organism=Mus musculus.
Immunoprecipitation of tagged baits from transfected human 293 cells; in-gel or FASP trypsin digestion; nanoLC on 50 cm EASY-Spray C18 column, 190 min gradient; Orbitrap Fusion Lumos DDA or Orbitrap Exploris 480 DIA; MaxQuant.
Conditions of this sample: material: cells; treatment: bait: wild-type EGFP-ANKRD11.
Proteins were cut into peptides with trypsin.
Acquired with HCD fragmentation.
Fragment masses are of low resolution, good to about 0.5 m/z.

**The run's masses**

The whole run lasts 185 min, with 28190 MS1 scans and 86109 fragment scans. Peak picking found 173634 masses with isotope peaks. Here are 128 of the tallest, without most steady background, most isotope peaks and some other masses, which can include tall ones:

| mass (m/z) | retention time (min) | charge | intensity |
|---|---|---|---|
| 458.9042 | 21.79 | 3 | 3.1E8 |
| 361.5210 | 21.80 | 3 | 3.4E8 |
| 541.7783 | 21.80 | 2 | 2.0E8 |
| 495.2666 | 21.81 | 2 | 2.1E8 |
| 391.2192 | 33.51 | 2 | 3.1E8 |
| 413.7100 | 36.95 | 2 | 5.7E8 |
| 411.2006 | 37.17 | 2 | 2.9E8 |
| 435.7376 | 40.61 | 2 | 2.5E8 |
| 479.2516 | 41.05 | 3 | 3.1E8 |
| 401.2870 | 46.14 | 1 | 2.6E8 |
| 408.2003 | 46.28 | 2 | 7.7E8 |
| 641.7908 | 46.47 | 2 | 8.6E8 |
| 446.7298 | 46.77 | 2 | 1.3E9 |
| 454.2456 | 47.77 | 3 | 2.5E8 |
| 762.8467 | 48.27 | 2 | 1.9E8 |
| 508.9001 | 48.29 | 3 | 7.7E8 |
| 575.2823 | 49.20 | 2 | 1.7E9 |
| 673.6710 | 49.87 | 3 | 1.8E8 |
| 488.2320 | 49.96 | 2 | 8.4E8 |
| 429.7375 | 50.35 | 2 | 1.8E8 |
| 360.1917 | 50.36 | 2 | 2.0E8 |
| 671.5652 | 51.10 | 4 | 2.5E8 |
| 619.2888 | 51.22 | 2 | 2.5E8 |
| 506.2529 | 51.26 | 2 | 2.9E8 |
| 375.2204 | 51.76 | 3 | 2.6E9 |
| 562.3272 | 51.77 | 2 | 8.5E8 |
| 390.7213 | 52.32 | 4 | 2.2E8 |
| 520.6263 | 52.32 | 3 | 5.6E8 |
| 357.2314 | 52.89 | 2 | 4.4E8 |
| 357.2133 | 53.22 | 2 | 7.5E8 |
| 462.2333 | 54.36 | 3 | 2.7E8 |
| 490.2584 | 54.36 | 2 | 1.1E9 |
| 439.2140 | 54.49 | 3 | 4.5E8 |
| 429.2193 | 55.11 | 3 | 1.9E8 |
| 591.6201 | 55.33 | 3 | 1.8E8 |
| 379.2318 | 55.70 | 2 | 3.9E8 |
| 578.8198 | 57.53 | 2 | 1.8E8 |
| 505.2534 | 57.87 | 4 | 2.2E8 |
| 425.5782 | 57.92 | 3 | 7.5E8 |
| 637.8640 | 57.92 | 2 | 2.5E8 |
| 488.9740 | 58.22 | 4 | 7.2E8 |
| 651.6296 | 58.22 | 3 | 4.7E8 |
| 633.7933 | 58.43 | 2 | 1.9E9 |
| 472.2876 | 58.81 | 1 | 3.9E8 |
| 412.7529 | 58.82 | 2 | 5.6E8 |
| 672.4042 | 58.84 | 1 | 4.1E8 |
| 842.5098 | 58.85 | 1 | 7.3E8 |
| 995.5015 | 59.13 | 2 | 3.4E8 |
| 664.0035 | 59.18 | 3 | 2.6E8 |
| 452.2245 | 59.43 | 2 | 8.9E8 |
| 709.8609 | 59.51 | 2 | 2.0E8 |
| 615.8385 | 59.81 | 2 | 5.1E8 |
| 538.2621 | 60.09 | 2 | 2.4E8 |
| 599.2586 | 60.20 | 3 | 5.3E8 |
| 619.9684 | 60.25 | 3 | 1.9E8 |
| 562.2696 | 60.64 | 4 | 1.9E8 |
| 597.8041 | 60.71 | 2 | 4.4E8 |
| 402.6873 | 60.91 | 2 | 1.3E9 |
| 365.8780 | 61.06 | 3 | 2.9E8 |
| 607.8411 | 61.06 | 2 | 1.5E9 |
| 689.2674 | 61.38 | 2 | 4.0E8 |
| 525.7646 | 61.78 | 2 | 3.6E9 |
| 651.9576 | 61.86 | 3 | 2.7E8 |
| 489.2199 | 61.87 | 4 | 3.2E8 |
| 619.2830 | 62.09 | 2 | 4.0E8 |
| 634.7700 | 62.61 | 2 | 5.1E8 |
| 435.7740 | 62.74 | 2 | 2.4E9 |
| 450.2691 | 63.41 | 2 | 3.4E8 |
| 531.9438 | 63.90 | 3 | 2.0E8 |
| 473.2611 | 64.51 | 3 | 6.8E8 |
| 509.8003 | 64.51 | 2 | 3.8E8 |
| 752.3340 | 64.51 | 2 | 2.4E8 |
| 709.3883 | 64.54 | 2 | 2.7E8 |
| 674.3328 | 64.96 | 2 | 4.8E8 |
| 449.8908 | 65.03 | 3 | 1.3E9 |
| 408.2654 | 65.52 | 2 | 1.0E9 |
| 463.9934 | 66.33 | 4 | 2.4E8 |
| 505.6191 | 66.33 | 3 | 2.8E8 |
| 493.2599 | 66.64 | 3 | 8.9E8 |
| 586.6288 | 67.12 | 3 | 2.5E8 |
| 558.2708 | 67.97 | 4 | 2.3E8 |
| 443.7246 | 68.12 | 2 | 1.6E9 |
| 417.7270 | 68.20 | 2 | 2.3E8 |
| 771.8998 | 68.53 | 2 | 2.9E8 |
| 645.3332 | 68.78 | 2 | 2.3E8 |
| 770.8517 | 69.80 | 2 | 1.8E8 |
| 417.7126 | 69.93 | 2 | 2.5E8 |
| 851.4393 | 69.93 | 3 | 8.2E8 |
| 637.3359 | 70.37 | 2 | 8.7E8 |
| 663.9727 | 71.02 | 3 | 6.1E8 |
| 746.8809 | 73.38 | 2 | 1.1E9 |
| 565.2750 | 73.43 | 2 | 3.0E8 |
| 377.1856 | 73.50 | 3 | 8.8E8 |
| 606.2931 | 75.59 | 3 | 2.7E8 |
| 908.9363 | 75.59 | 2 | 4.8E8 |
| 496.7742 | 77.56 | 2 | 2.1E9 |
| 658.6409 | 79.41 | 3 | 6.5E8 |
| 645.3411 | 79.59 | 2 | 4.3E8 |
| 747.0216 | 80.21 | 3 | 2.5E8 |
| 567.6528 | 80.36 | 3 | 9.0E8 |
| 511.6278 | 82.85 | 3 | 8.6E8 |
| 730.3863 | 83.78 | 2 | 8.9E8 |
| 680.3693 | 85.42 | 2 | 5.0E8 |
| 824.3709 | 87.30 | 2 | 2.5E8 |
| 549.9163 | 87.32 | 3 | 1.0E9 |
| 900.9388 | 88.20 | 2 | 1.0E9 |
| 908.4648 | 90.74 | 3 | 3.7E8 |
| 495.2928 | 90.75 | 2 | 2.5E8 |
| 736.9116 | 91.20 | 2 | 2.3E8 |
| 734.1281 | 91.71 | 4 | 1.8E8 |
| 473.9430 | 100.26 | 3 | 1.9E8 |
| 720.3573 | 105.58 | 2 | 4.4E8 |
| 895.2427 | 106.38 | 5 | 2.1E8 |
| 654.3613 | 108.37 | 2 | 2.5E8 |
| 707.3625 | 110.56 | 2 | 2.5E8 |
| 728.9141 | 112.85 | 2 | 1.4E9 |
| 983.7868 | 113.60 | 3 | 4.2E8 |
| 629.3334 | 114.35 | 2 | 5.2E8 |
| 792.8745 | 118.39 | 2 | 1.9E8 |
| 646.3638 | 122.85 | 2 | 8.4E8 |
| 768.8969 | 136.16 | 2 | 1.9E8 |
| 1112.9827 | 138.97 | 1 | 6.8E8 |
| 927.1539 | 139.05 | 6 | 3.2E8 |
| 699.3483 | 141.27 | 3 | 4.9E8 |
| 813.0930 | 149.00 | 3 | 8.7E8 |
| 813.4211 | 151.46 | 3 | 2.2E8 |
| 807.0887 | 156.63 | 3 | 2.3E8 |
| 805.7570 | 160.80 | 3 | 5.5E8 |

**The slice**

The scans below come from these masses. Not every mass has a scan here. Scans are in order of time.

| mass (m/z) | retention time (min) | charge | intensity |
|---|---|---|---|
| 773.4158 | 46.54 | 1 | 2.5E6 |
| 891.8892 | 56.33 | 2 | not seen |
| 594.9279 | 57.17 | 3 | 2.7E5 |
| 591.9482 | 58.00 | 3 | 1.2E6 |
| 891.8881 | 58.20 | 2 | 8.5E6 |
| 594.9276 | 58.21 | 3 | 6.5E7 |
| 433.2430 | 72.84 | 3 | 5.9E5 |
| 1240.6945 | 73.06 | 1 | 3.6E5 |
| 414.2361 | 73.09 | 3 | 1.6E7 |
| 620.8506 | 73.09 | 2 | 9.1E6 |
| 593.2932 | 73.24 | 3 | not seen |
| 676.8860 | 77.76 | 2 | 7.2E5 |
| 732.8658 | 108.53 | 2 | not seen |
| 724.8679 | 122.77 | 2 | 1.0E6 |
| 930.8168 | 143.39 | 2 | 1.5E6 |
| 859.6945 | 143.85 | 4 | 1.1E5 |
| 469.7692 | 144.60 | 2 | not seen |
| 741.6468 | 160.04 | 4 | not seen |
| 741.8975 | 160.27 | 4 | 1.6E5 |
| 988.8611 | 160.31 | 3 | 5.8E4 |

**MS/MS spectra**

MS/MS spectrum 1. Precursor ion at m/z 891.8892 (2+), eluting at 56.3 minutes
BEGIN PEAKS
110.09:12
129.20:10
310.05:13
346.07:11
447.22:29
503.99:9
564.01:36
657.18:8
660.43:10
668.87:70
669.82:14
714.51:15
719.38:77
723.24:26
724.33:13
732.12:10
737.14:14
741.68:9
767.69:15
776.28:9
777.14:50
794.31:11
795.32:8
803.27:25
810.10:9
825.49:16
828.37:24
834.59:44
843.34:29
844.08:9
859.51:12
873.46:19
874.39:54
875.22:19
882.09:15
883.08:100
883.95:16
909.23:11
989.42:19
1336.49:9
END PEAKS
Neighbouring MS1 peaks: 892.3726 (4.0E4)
Possible sequences:
- DDDTPLHDAANNGHYK	0.99
Fragment matches:
m/z 110.09: immonium H
m/z 310.05: y2
m/z 346.07: b3
m/z 447.22: y3
m/z 564.01: y10 2+
m/z 657.18: b6
m/z 668.87: y12 2+ or b13 2+
m/z 719.38: y13 2+
m/z 776.28: b7-H2O
m/z 777.14: y14 2+
m/z 794.31: b7
m/z 803.27: y7
m/z 825.49: y15-H2O 2+
m/z 834.59: y15 2+
m/z 874.39: y8
m/z 875.22: y8 isotope
m/z 883.08: precursor-H2O 2+
m/z 909.23: b8
m/z 989.42: y9
m/z 1336.49: b13

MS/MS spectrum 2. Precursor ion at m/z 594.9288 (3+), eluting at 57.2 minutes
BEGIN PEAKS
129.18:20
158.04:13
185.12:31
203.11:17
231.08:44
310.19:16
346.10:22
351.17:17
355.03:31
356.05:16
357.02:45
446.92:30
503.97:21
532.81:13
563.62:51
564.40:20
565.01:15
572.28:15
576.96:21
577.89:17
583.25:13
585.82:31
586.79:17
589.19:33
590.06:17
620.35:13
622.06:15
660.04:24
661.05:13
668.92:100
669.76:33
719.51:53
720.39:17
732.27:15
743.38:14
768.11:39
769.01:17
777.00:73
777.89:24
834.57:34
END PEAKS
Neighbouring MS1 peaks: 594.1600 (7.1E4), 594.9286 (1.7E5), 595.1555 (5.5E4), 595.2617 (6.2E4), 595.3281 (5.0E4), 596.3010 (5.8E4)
The same neutral mass as scan 1, at another charge. The peaks in common include that scan's b3, y2, y10 2+, y13 2+, y14 2+ and y15 2+.
Possible sequences:
- DDDTPLHDAANNGHYK	0.99
Fragment matches:
m/z 231.08: b2
m/z 310.19: y2
m/z 346.10: b3
m/z 446.92: y3 or b4
m/z 503.97: y4
m/z 563.62: y10 2+
m/z 583.25: b11 2+
m/z 620.35: y11 2+
m/z 668.92: y12 2+ or b13 2+
m/z 719.51: y13 2+
m/z 732.27: y6
m/z 777.00: y14 2+
m/z 834.57: y15 2+

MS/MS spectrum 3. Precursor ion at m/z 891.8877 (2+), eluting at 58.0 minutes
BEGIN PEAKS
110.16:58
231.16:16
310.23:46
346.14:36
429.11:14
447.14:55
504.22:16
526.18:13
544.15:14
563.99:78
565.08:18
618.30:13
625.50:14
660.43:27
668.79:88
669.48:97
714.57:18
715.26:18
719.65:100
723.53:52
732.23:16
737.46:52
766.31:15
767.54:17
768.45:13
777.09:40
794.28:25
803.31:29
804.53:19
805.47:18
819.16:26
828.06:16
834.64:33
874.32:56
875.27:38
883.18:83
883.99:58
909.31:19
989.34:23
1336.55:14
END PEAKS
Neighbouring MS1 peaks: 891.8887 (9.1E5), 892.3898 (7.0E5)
The same precursor as scan 1, but 2 min later. Shared peaks include that scan's y2, y7, y8, y9, y10 2+, y13 2+, y14 2+ and y15 2+.
Possible sequences:
- DDDTPLHDAANNGHYK	0.99
Fragment matches:
m/z 110.16: immonium H
m/z 231.16: b2
m/z 310.23: y2
m/z 346.14: b3
m/z 429.11: b4-H2O or y3-H2O
m/z 447.14: y3 or b4
m/z 504.22: y4
m/z 526.18: b5-H2O
m/z 544.15: b5
m/z 563.99: y10 2+
m/z 618.30: y5
m/z 668.79: y12 2+ or b13 2+
m/z 715.26: y6-NH3
m/z 719.65: y13 2+
m/z 732.23: y6
m/z 737.46: b14 2+
m/z 766.31: a7
m/z 777.09: y14 2+
m/z 794.28: b7
m/z 803.31: y7
m/z 834.64: y15 2+
m/z 874.32: y8
m/z 875.27: y8 isotope
m/z 883.18: precursor-H2O 2+
m/z 909.31: b8
m/z 989.34: y9
m/z 1336.55: y12 or b13

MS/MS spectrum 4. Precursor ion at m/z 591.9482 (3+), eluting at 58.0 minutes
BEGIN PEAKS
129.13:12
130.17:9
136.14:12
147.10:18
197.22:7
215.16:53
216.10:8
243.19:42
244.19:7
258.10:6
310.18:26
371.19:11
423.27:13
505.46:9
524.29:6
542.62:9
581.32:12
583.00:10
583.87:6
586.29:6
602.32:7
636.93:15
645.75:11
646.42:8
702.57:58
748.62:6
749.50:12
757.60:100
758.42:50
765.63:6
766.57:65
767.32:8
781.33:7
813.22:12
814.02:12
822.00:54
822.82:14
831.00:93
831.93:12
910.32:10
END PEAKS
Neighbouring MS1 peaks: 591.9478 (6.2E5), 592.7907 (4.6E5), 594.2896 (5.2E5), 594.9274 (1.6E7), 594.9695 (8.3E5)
Possible sequences:
- IEQLQ(deam)NHENEDIYK	0.60
- IEQLQN(deam)HENEDIYK	0.35
The fragments leave the site open.
Fragment matches for the leading candidate:
m/z 129.13: y1-H2O
m/z 136.14: immonium Y
m/z 147.10: y1
m/z 215.16: a2
m/z 243.19: b2
m/z 310.18: y2
m/z 371.19: b3
m/z 423.27: y3
m/z 524.29: y8 2+
m/z 581.32: y9 2+
m/z 586.29: precursor-H2O 3+
m/z 636.93: y10-H2O 2+
m/z 645.75: y10 2+
m/z 702.57: y11 2+
m/z 766.57: y12 2+
m/z 781.33: y6
m/z 822.00: y13-H2O 2+
m/z 831.00: y13 2+
m/z 910.32: y7

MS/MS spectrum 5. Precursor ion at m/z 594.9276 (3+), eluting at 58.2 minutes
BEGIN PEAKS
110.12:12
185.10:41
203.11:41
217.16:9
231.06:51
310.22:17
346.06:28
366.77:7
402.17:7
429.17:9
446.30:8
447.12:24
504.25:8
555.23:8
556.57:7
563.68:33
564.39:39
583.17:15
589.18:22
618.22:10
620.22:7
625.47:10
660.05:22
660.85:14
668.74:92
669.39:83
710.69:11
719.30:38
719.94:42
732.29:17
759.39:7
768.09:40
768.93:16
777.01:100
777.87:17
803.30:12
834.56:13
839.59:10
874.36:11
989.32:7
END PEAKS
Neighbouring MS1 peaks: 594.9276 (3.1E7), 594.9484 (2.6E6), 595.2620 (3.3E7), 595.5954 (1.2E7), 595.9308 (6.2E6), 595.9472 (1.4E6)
Same neutral mass as scan 3, in a different charge state and at about the same time. The peaks in common include scan 3's y6, y7, y8, y9, y10 2+, y13 2+, y14 2+ and y15 2+.
Possible sequences:
- DDDTPLHDAANNGHYK	0.99
Fragment matches:
m/z 110.12: immonium H
m/z 203.11: a2
m/z 231.06: b2
m/z 310.22: y2
m/z 346.06: b3
m/z 366.77: y6 2+
m/z 402.17: y7 2+
m/z 447.12: b4 or y3
m/z 504.25: y4
m/z 556.57: y15 3+
m/z 563.68: y10 2+
m/z 583.17: b11 2+
m/z 589.18: precursor-H2O 3+
m/z 618.22: y5
m/z 620.22: y11 2+
m/z 668.74: b13 2+ or y12 2+
m/z 719.30: y13 2+
m/z 732.29: y6
m/z 777.01: y14 2+
m/z 803.30: y7
m/z 834.56: y15 2+
m/z 874.36: y8
m/z 989.32: y9

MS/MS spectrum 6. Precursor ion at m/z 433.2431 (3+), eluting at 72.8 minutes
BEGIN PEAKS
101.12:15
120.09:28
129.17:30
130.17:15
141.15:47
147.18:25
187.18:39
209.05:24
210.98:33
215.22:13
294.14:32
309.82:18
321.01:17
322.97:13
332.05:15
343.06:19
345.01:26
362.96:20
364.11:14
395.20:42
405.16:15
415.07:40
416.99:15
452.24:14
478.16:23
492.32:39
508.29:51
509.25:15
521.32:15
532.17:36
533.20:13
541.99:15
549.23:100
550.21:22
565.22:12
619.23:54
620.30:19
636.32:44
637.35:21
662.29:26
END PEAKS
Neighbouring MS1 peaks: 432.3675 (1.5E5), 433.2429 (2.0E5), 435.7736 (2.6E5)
Possible sequences:
- K(cam)YEAIQLTFK	0.50
- (cam)-KYEAIQLTFK	0.15
- KYE(cam)AIQLTFK	0.05
The fragments leave the site open.
Fragment matches for the leading candidate:
m/z 120.09: immonium F
m/z 129.17: y1-H2O
m/z 147.18: y1
m/z 294.14: y2
m/z 309.82: y5-H2O 2+
m/z 332.05: b5 2+ or b2-NH3
m/z 395.20: y3
m/z 452.24: b7 2+
m/z 478.16: b3
m/z 508.29: y4
m/z 509.25: y4 isotope
m/z 532.17: b4-NH3
m/z 533.20: b4-NH3 isotope
m/z 549.23: b4
m/z 550.21: b4 isotope
m/z 636.32: y5
m/z 637.35: y5 isotope
m/z 662.29: b5

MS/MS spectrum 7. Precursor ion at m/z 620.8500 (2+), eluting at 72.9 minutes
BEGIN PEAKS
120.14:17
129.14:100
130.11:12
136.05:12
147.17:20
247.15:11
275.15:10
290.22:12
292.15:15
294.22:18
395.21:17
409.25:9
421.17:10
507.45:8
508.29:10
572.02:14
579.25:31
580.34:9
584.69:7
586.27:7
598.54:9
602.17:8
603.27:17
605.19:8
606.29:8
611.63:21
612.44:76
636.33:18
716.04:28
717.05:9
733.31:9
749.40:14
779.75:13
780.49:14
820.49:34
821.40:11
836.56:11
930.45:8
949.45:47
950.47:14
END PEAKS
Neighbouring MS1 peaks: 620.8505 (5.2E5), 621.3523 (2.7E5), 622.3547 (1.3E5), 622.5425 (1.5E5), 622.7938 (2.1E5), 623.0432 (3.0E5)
Possible sequences:
- KYEAIQLTFK	0.99
Fragment matches:
m/z 120.14: immonium F
m/z 129.14: y1-H2O
m/z 136.05: immonium Y
m/z 147.17: y1
m/z 275.15: b2-NH3
m/z 292.15: b2
m/z 294.22: y2
m/z 395.21: y3
m/z 421.17: b3
m/z 508.29: y4
m/z 605.19: b5
m/z 636.33: y5
m/z 733.31: b6
m/z 749.40: y6
m/z 820.49: y7
m/z 821.40: y7 isotope
m/z 930.45: b8-NH3
m/z 949.45: y8
m/z 950.47: y8 isotope

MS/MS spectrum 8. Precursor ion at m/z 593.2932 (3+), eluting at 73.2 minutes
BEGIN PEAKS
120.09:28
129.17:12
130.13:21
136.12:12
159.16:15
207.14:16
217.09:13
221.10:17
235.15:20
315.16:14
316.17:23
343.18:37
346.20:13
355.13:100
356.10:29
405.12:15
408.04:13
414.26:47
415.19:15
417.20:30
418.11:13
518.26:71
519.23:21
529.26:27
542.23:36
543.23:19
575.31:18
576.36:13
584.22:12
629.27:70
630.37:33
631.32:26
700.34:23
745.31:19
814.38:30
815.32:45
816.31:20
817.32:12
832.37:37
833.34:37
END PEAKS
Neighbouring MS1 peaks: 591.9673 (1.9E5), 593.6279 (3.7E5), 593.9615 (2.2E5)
Possible sequences:
- (cam)-KEAC(cam)WTISNITAGNR	0.25
- K(cam)EAC(cam)WTISNITAGNR	0.25
- KE(cam)AC(cam)WTISNITAGNR	0.20
The fragments leave the site open.
Fragment matches for the leading candidate:
m/z 159.16: immonium W
m/z 315.16: b2
m/z 316.17: y6 2+
m/z 346.20: y3
m/z 417.20: y4
m/z 518.26: y5
m/z 519.23: y5 isotope
m/z 745.31: y7 or b13 2+
m/z 814.38: y8-H2O
m/z 815.32: b6-H2O
m/z 832.37: y8
m/z 833.34: b6

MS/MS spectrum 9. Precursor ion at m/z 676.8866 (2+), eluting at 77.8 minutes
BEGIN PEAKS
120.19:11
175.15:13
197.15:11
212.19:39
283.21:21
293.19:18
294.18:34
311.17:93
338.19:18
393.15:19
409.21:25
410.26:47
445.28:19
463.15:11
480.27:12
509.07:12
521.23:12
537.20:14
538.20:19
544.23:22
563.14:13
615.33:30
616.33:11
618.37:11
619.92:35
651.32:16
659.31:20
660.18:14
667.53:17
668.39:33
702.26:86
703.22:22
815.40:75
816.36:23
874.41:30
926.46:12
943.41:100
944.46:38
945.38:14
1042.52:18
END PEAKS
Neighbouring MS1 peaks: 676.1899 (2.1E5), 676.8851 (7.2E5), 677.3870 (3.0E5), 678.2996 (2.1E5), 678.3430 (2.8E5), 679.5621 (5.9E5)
Possible sequences:
- NPVVQLSAVQAAR	0.99
Fragment matches:
m/z 175.15: y1
m/z 212.19: b2
m/z 283.21: a3
m/z 293.19: b3-H2O
m/z 294.18: b3-NH3
m/z 311.17: b3
m/z 393.15: b4-NH3
m/z 410.26: b4
m/z 445.28: y4
m/z 521.23: b5-NH3
m/z 538.20: b5
m/z 544.23: y5
m/z 615.33: y6
m/z 616.33: y6 isotope
m/z 619.92: y12 2+
m/z 651.32: b6
m/z 702.26: y7
m/z 703.22: y7 isotope
m/z 815.40: y8
m/z 816.36: y8 isotope
m/z 926.46: y9-NH3
m/z 943.41: y9
m/z 944.46: y9 isotope
m/z 1042.52: y10

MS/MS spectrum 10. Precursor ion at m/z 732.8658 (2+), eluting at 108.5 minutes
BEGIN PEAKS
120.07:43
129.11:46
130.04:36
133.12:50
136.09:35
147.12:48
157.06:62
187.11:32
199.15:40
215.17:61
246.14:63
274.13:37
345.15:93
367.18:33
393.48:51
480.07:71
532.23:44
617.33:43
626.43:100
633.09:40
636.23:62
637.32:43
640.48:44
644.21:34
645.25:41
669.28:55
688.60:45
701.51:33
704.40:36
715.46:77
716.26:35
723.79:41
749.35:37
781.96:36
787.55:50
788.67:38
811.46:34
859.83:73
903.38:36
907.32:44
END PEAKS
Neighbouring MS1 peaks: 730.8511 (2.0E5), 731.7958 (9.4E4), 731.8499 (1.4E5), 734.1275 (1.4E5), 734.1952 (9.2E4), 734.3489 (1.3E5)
Possible sequences:
- AIC(cam)IEEIGVWM(ox)K	0.99
Fragment matches:
m/z 129.11: y1-H2O
m/z 147.12: y1
m/z 157.06: a2
m/z 345.15: b3
m/z 480.07: y3
m/z 636.23: y5
m/z 723.79: precursor-H2O 2+
m/z 749.35: y6

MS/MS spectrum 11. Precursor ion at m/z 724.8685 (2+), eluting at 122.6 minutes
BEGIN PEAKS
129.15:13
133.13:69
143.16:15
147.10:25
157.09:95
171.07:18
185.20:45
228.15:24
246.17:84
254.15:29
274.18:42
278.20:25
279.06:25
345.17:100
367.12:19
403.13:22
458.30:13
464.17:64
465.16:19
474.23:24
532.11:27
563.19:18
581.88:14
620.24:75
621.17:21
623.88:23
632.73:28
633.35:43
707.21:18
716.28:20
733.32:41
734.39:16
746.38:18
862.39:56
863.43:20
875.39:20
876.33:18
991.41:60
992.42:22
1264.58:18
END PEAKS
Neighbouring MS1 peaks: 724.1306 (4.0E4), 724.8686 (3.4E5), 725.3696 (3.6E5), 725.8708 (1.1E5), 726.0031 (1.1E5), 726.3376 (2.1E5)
Relative to scan 10, this peptide measures about 15.99 Da lighter. Shared peaks include that scan's b3 and y1. Shifted by that mass: scan 10's y3 to 464.17, y5 to 620.24, y6 to 733.32.
Possible sequences:
- AIC(cam)IEEIGVWMK	0.99
Fragment matches:
m/z 147.10: y1
m/z 157.09: a2
m/z 185.20: b2
m/z 278.20: y2
m/z 345.17: b3
m/z 367.12: y6 2+
m/z 458.30: b4
m/z 464.17: y3
m/z 465.16: y3 isotope
m/z 563.19: y4
m/z 620.24: y5
m/z 621.17: y5 isotope
m/z 623.88: y10-H2O 2+
m/z 632.73: y10 2+
m/z 733.32: y6
m/z 734.39: y6 isotope
m/z 862.39: y7
m/z 863.43: y7 isotope
m/z 991.41: y8
m/z 992.42: y8 isotope
m/z 1264.58: y10

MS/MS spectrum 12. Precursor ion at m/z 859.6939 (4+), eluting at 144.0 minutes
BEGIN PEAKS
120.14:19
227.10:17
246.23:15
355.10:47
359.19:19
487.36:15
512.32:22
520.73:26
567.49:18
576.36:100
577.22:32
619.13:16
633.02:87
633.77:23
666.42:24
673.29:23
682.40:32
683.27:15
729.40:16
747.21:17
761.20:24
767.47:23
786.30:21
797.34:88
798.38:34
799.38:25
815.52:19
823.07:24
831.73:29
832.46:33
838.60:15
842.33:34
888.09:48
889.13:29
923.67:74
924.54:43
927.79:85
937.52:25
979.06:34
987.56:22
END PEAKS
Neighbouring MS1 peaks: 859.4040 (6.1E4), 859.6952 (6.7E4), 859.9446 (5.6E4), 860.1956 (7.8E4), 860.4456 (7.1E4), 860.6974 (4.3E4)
Possible sequences:
- TGIEHGAMPEQIVVQALQC(cam)SHYSILWQLVK	0.99
Fragment matches:
m/z 246.23: y2
m/z 359.19: y3
m/z 487.36: y4
m/z 512.32: b10 2+
m/z 576.36: b11 2+
m/z 633.02: b12 2+
m/z 666.42: b7
m/z 673.29: y5
m/z 682.40: b13 2+
m/z 767.47: y12 2+
m/z 786.30: y6
m/z 797.34: b8
m/z 798.38: b8 isotope
m/z 831.73: b16 2+ or y13 2+
m/z 888.09: b17 2+
m/z 923.67: y15 2+
m/z 987.56: y16 2+

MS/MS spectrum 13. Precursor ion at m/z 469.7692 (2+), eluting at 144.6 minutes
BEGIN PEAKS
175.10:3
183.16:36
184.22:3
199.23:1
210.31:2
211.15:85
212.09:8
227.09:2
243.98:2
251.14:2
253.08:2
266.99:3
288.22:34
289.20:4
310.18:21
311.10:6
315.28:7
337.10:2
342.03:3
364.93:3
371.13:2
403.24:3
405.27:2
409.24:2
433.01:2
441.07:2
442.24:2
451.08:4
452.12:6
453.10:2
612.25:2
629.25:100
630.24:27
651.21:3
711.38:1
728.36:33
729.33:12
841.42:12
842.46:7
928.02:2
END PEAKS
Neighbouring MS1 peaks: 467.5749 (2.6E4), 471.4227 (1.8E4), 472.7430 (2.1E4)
Possible sequences:
- PLVPEDLR	0.99
Fragment matches:
m/z 175.10: y1
m/z 183.16: a2
m/z 211.15: b2
m/z 288.22: y2
m/z 310.18: b3
m/z 315.28: y5 2+
m/z 364.93: y6 2+
m/z 403.24: y3
m/z 629.25: y5
m/z 630.24: y5 isotope
m/z 651.21: b6
m/z 728.36: y6
m/z 729.33: y6 isotope
m/z 841.42: y7
m/z 842.46: y7 isotope

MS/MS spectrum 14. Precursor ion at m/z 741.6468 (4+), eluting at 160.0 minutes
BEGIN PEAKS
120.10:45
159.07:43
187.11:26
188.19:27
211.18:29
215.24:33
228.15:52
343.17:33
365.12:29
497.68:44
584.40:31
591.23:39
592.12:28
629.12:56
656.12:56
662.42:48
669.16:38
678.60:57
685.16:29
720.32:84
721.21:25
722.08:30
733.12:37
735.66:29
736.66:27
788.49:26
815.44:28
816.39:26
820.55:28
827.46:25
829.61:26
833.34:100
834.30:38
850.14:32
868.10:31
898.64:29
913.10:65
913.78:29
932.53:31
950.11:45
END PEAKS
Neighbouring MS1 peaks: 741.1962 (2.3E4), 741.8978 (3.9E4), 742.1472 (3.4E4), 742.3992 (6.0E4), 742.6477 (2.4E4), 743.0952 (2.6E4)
Possible sequences:
- VQDIEQLKDVKEC(cam)LWFVLEILM(ox)AK	0.99
Fragment matches:
m/z 120.10: immonium F
m/z 159.07: immonium W
m/z 211.18: b2-NH3
m/z 228.15: b2
m/z 343.17: b3
m/z 365.12: y3
m/z 591.23: y5
m/z 629.12: b15 3+
m/z 720.32: y6
m/z 721.21: y6 isotope
m/z 815.44: y7-H2O
m/z 829.61: b20 3+
m/z 833.34: y7
m/z 834.30: y7 isotope
m/z 850.14: b14 2+
m/z 898.64: y14 2+
m/z 913.10: y22 3+
m/z 932.53: y8

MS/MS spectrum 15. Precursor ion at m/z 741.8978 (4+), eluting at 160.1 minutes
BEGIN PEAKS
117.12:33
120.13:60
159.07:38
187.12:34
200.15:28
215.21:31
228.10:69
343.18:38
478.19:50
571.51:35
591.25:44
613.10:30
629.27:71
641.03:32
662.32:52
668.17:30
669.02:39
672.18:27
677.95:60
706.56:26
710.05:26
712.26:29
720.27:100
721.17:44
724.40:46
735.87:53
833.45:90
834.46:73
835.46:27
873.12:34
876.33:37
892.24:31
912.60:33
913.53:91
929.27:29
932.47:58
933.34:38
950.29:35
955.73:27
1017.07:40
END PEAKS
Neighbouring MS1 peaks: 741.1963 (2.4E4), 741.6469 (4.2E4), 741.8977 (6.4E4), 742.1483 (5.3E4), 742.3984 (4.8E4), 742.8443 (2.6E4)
Possible sequences:
- VQDIEQLKDVKEC(cam)LWFVLEILM(ox)AK selected as M+1	0.90
Fragment matches:
m/z 120.13: immonium F
m/z 159.07: immonium W
m/z 200.15: a2 or y2-H2O
m/z 228.10: b2
m/z 343.18: b3
m/z 478.19: y4
m/z 591.25: y5
m/z 629.27: b15 3+
m/z 677.95: b16 3+
m/z 720.27: y6
m/z 721.17: y6 isotope
m/z 833.45: y7
m/z 932.47: y8
m/z 933.34: y8 isotope
m/z 955.73: y23 3+

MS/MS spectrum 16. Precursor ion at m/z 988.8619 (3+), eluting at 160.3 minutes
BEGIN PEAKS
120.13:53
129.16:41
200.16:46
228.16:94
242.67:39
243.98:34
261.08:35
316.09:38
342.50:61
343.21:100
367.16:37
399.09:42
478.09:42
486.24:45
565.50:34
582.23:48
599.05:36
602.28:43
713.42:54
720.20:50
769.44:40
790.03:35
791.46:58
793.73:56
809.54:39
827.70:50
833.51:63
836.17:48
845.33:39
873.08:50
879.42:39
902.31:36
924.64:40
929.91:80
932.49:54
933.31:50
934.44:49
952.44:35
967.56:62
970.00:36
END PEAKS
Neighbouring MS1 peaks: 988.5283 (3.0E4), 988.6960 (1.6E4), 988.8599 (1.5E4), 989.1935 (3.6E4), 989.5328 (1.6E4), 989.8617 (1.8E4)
Possible sequences:
- VQDIEQLKDVKEC(cam)LWFVLEILM(ox)AK selected as M+1	0.85
Fragment matches:
m/z 120.13: immonium F
m/z 129.16: y1-H2O
m/z 200.16: a2 or y2-H2O
m/z 228.16: b2
m/z 343.21: b3
m/z 478.09: y4 or b8 2+
m/z 713.42: b6 or b12 2+
m/z 720.20: y6
m/z 793.73: b13 2+
m/z 833.51: y7
m/z 932.49: y8

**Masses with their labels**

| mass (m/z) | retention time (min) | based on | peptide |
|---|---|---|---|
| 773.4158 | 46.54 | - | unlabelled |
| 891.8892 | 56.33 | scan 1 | DDDTPLHDAANNGHYK |
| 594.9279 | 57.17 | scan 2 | DDDTPLHDAANNGHYK |
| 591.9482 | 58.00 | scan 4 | IEQLQ(deam)NHENEDIYK (site uncertain) |
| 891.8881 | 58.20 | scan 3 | DDDTPLHDAANNGHYK |
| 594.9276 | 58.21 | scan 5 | DDDTPLHDAANNGHYK |
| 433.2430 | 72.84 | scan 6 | K(cam)YEAIQLTFK (uncertain) |
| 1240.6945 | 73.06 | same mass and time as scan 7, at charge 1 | KYEAIQLTFK |
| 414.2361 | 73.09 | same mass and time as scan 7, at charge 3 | KYEAIQLTFK |
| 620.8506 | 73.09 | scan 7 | KYEAIQLTFK |
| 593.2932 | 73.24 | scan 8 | (cam)-KEAC(cam)WTISNITAGNR (only a guess) |
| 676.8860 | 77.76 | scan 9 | NPVVQLSAVQAAR |
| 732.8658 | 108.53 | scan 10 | AIC(cam)IEEIGVWM(ox)K |
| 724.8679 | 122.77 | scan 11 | AIC(cam)IEEIGVWMK |
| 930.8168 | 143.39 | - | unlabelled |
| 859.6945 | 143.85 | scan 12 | TGIEHGAMPEQIVVQALQC(cam)SHYSILWQLVK |
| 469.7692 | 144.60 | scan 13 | PLVPEDLR |
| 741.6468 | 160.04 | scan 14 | VQDIEQLKDVKEC(cam)LWFVLEILM(ox)AK |
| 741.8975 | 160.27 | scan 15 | VQDIEQLKDVKEC(cam)LWFVLEILM(ox)AK selected as M+1 |
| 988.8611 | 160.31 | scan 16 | VQDIEQLKDVKEC(cam)LWFVLEILM(ox)AK selected as M+1 |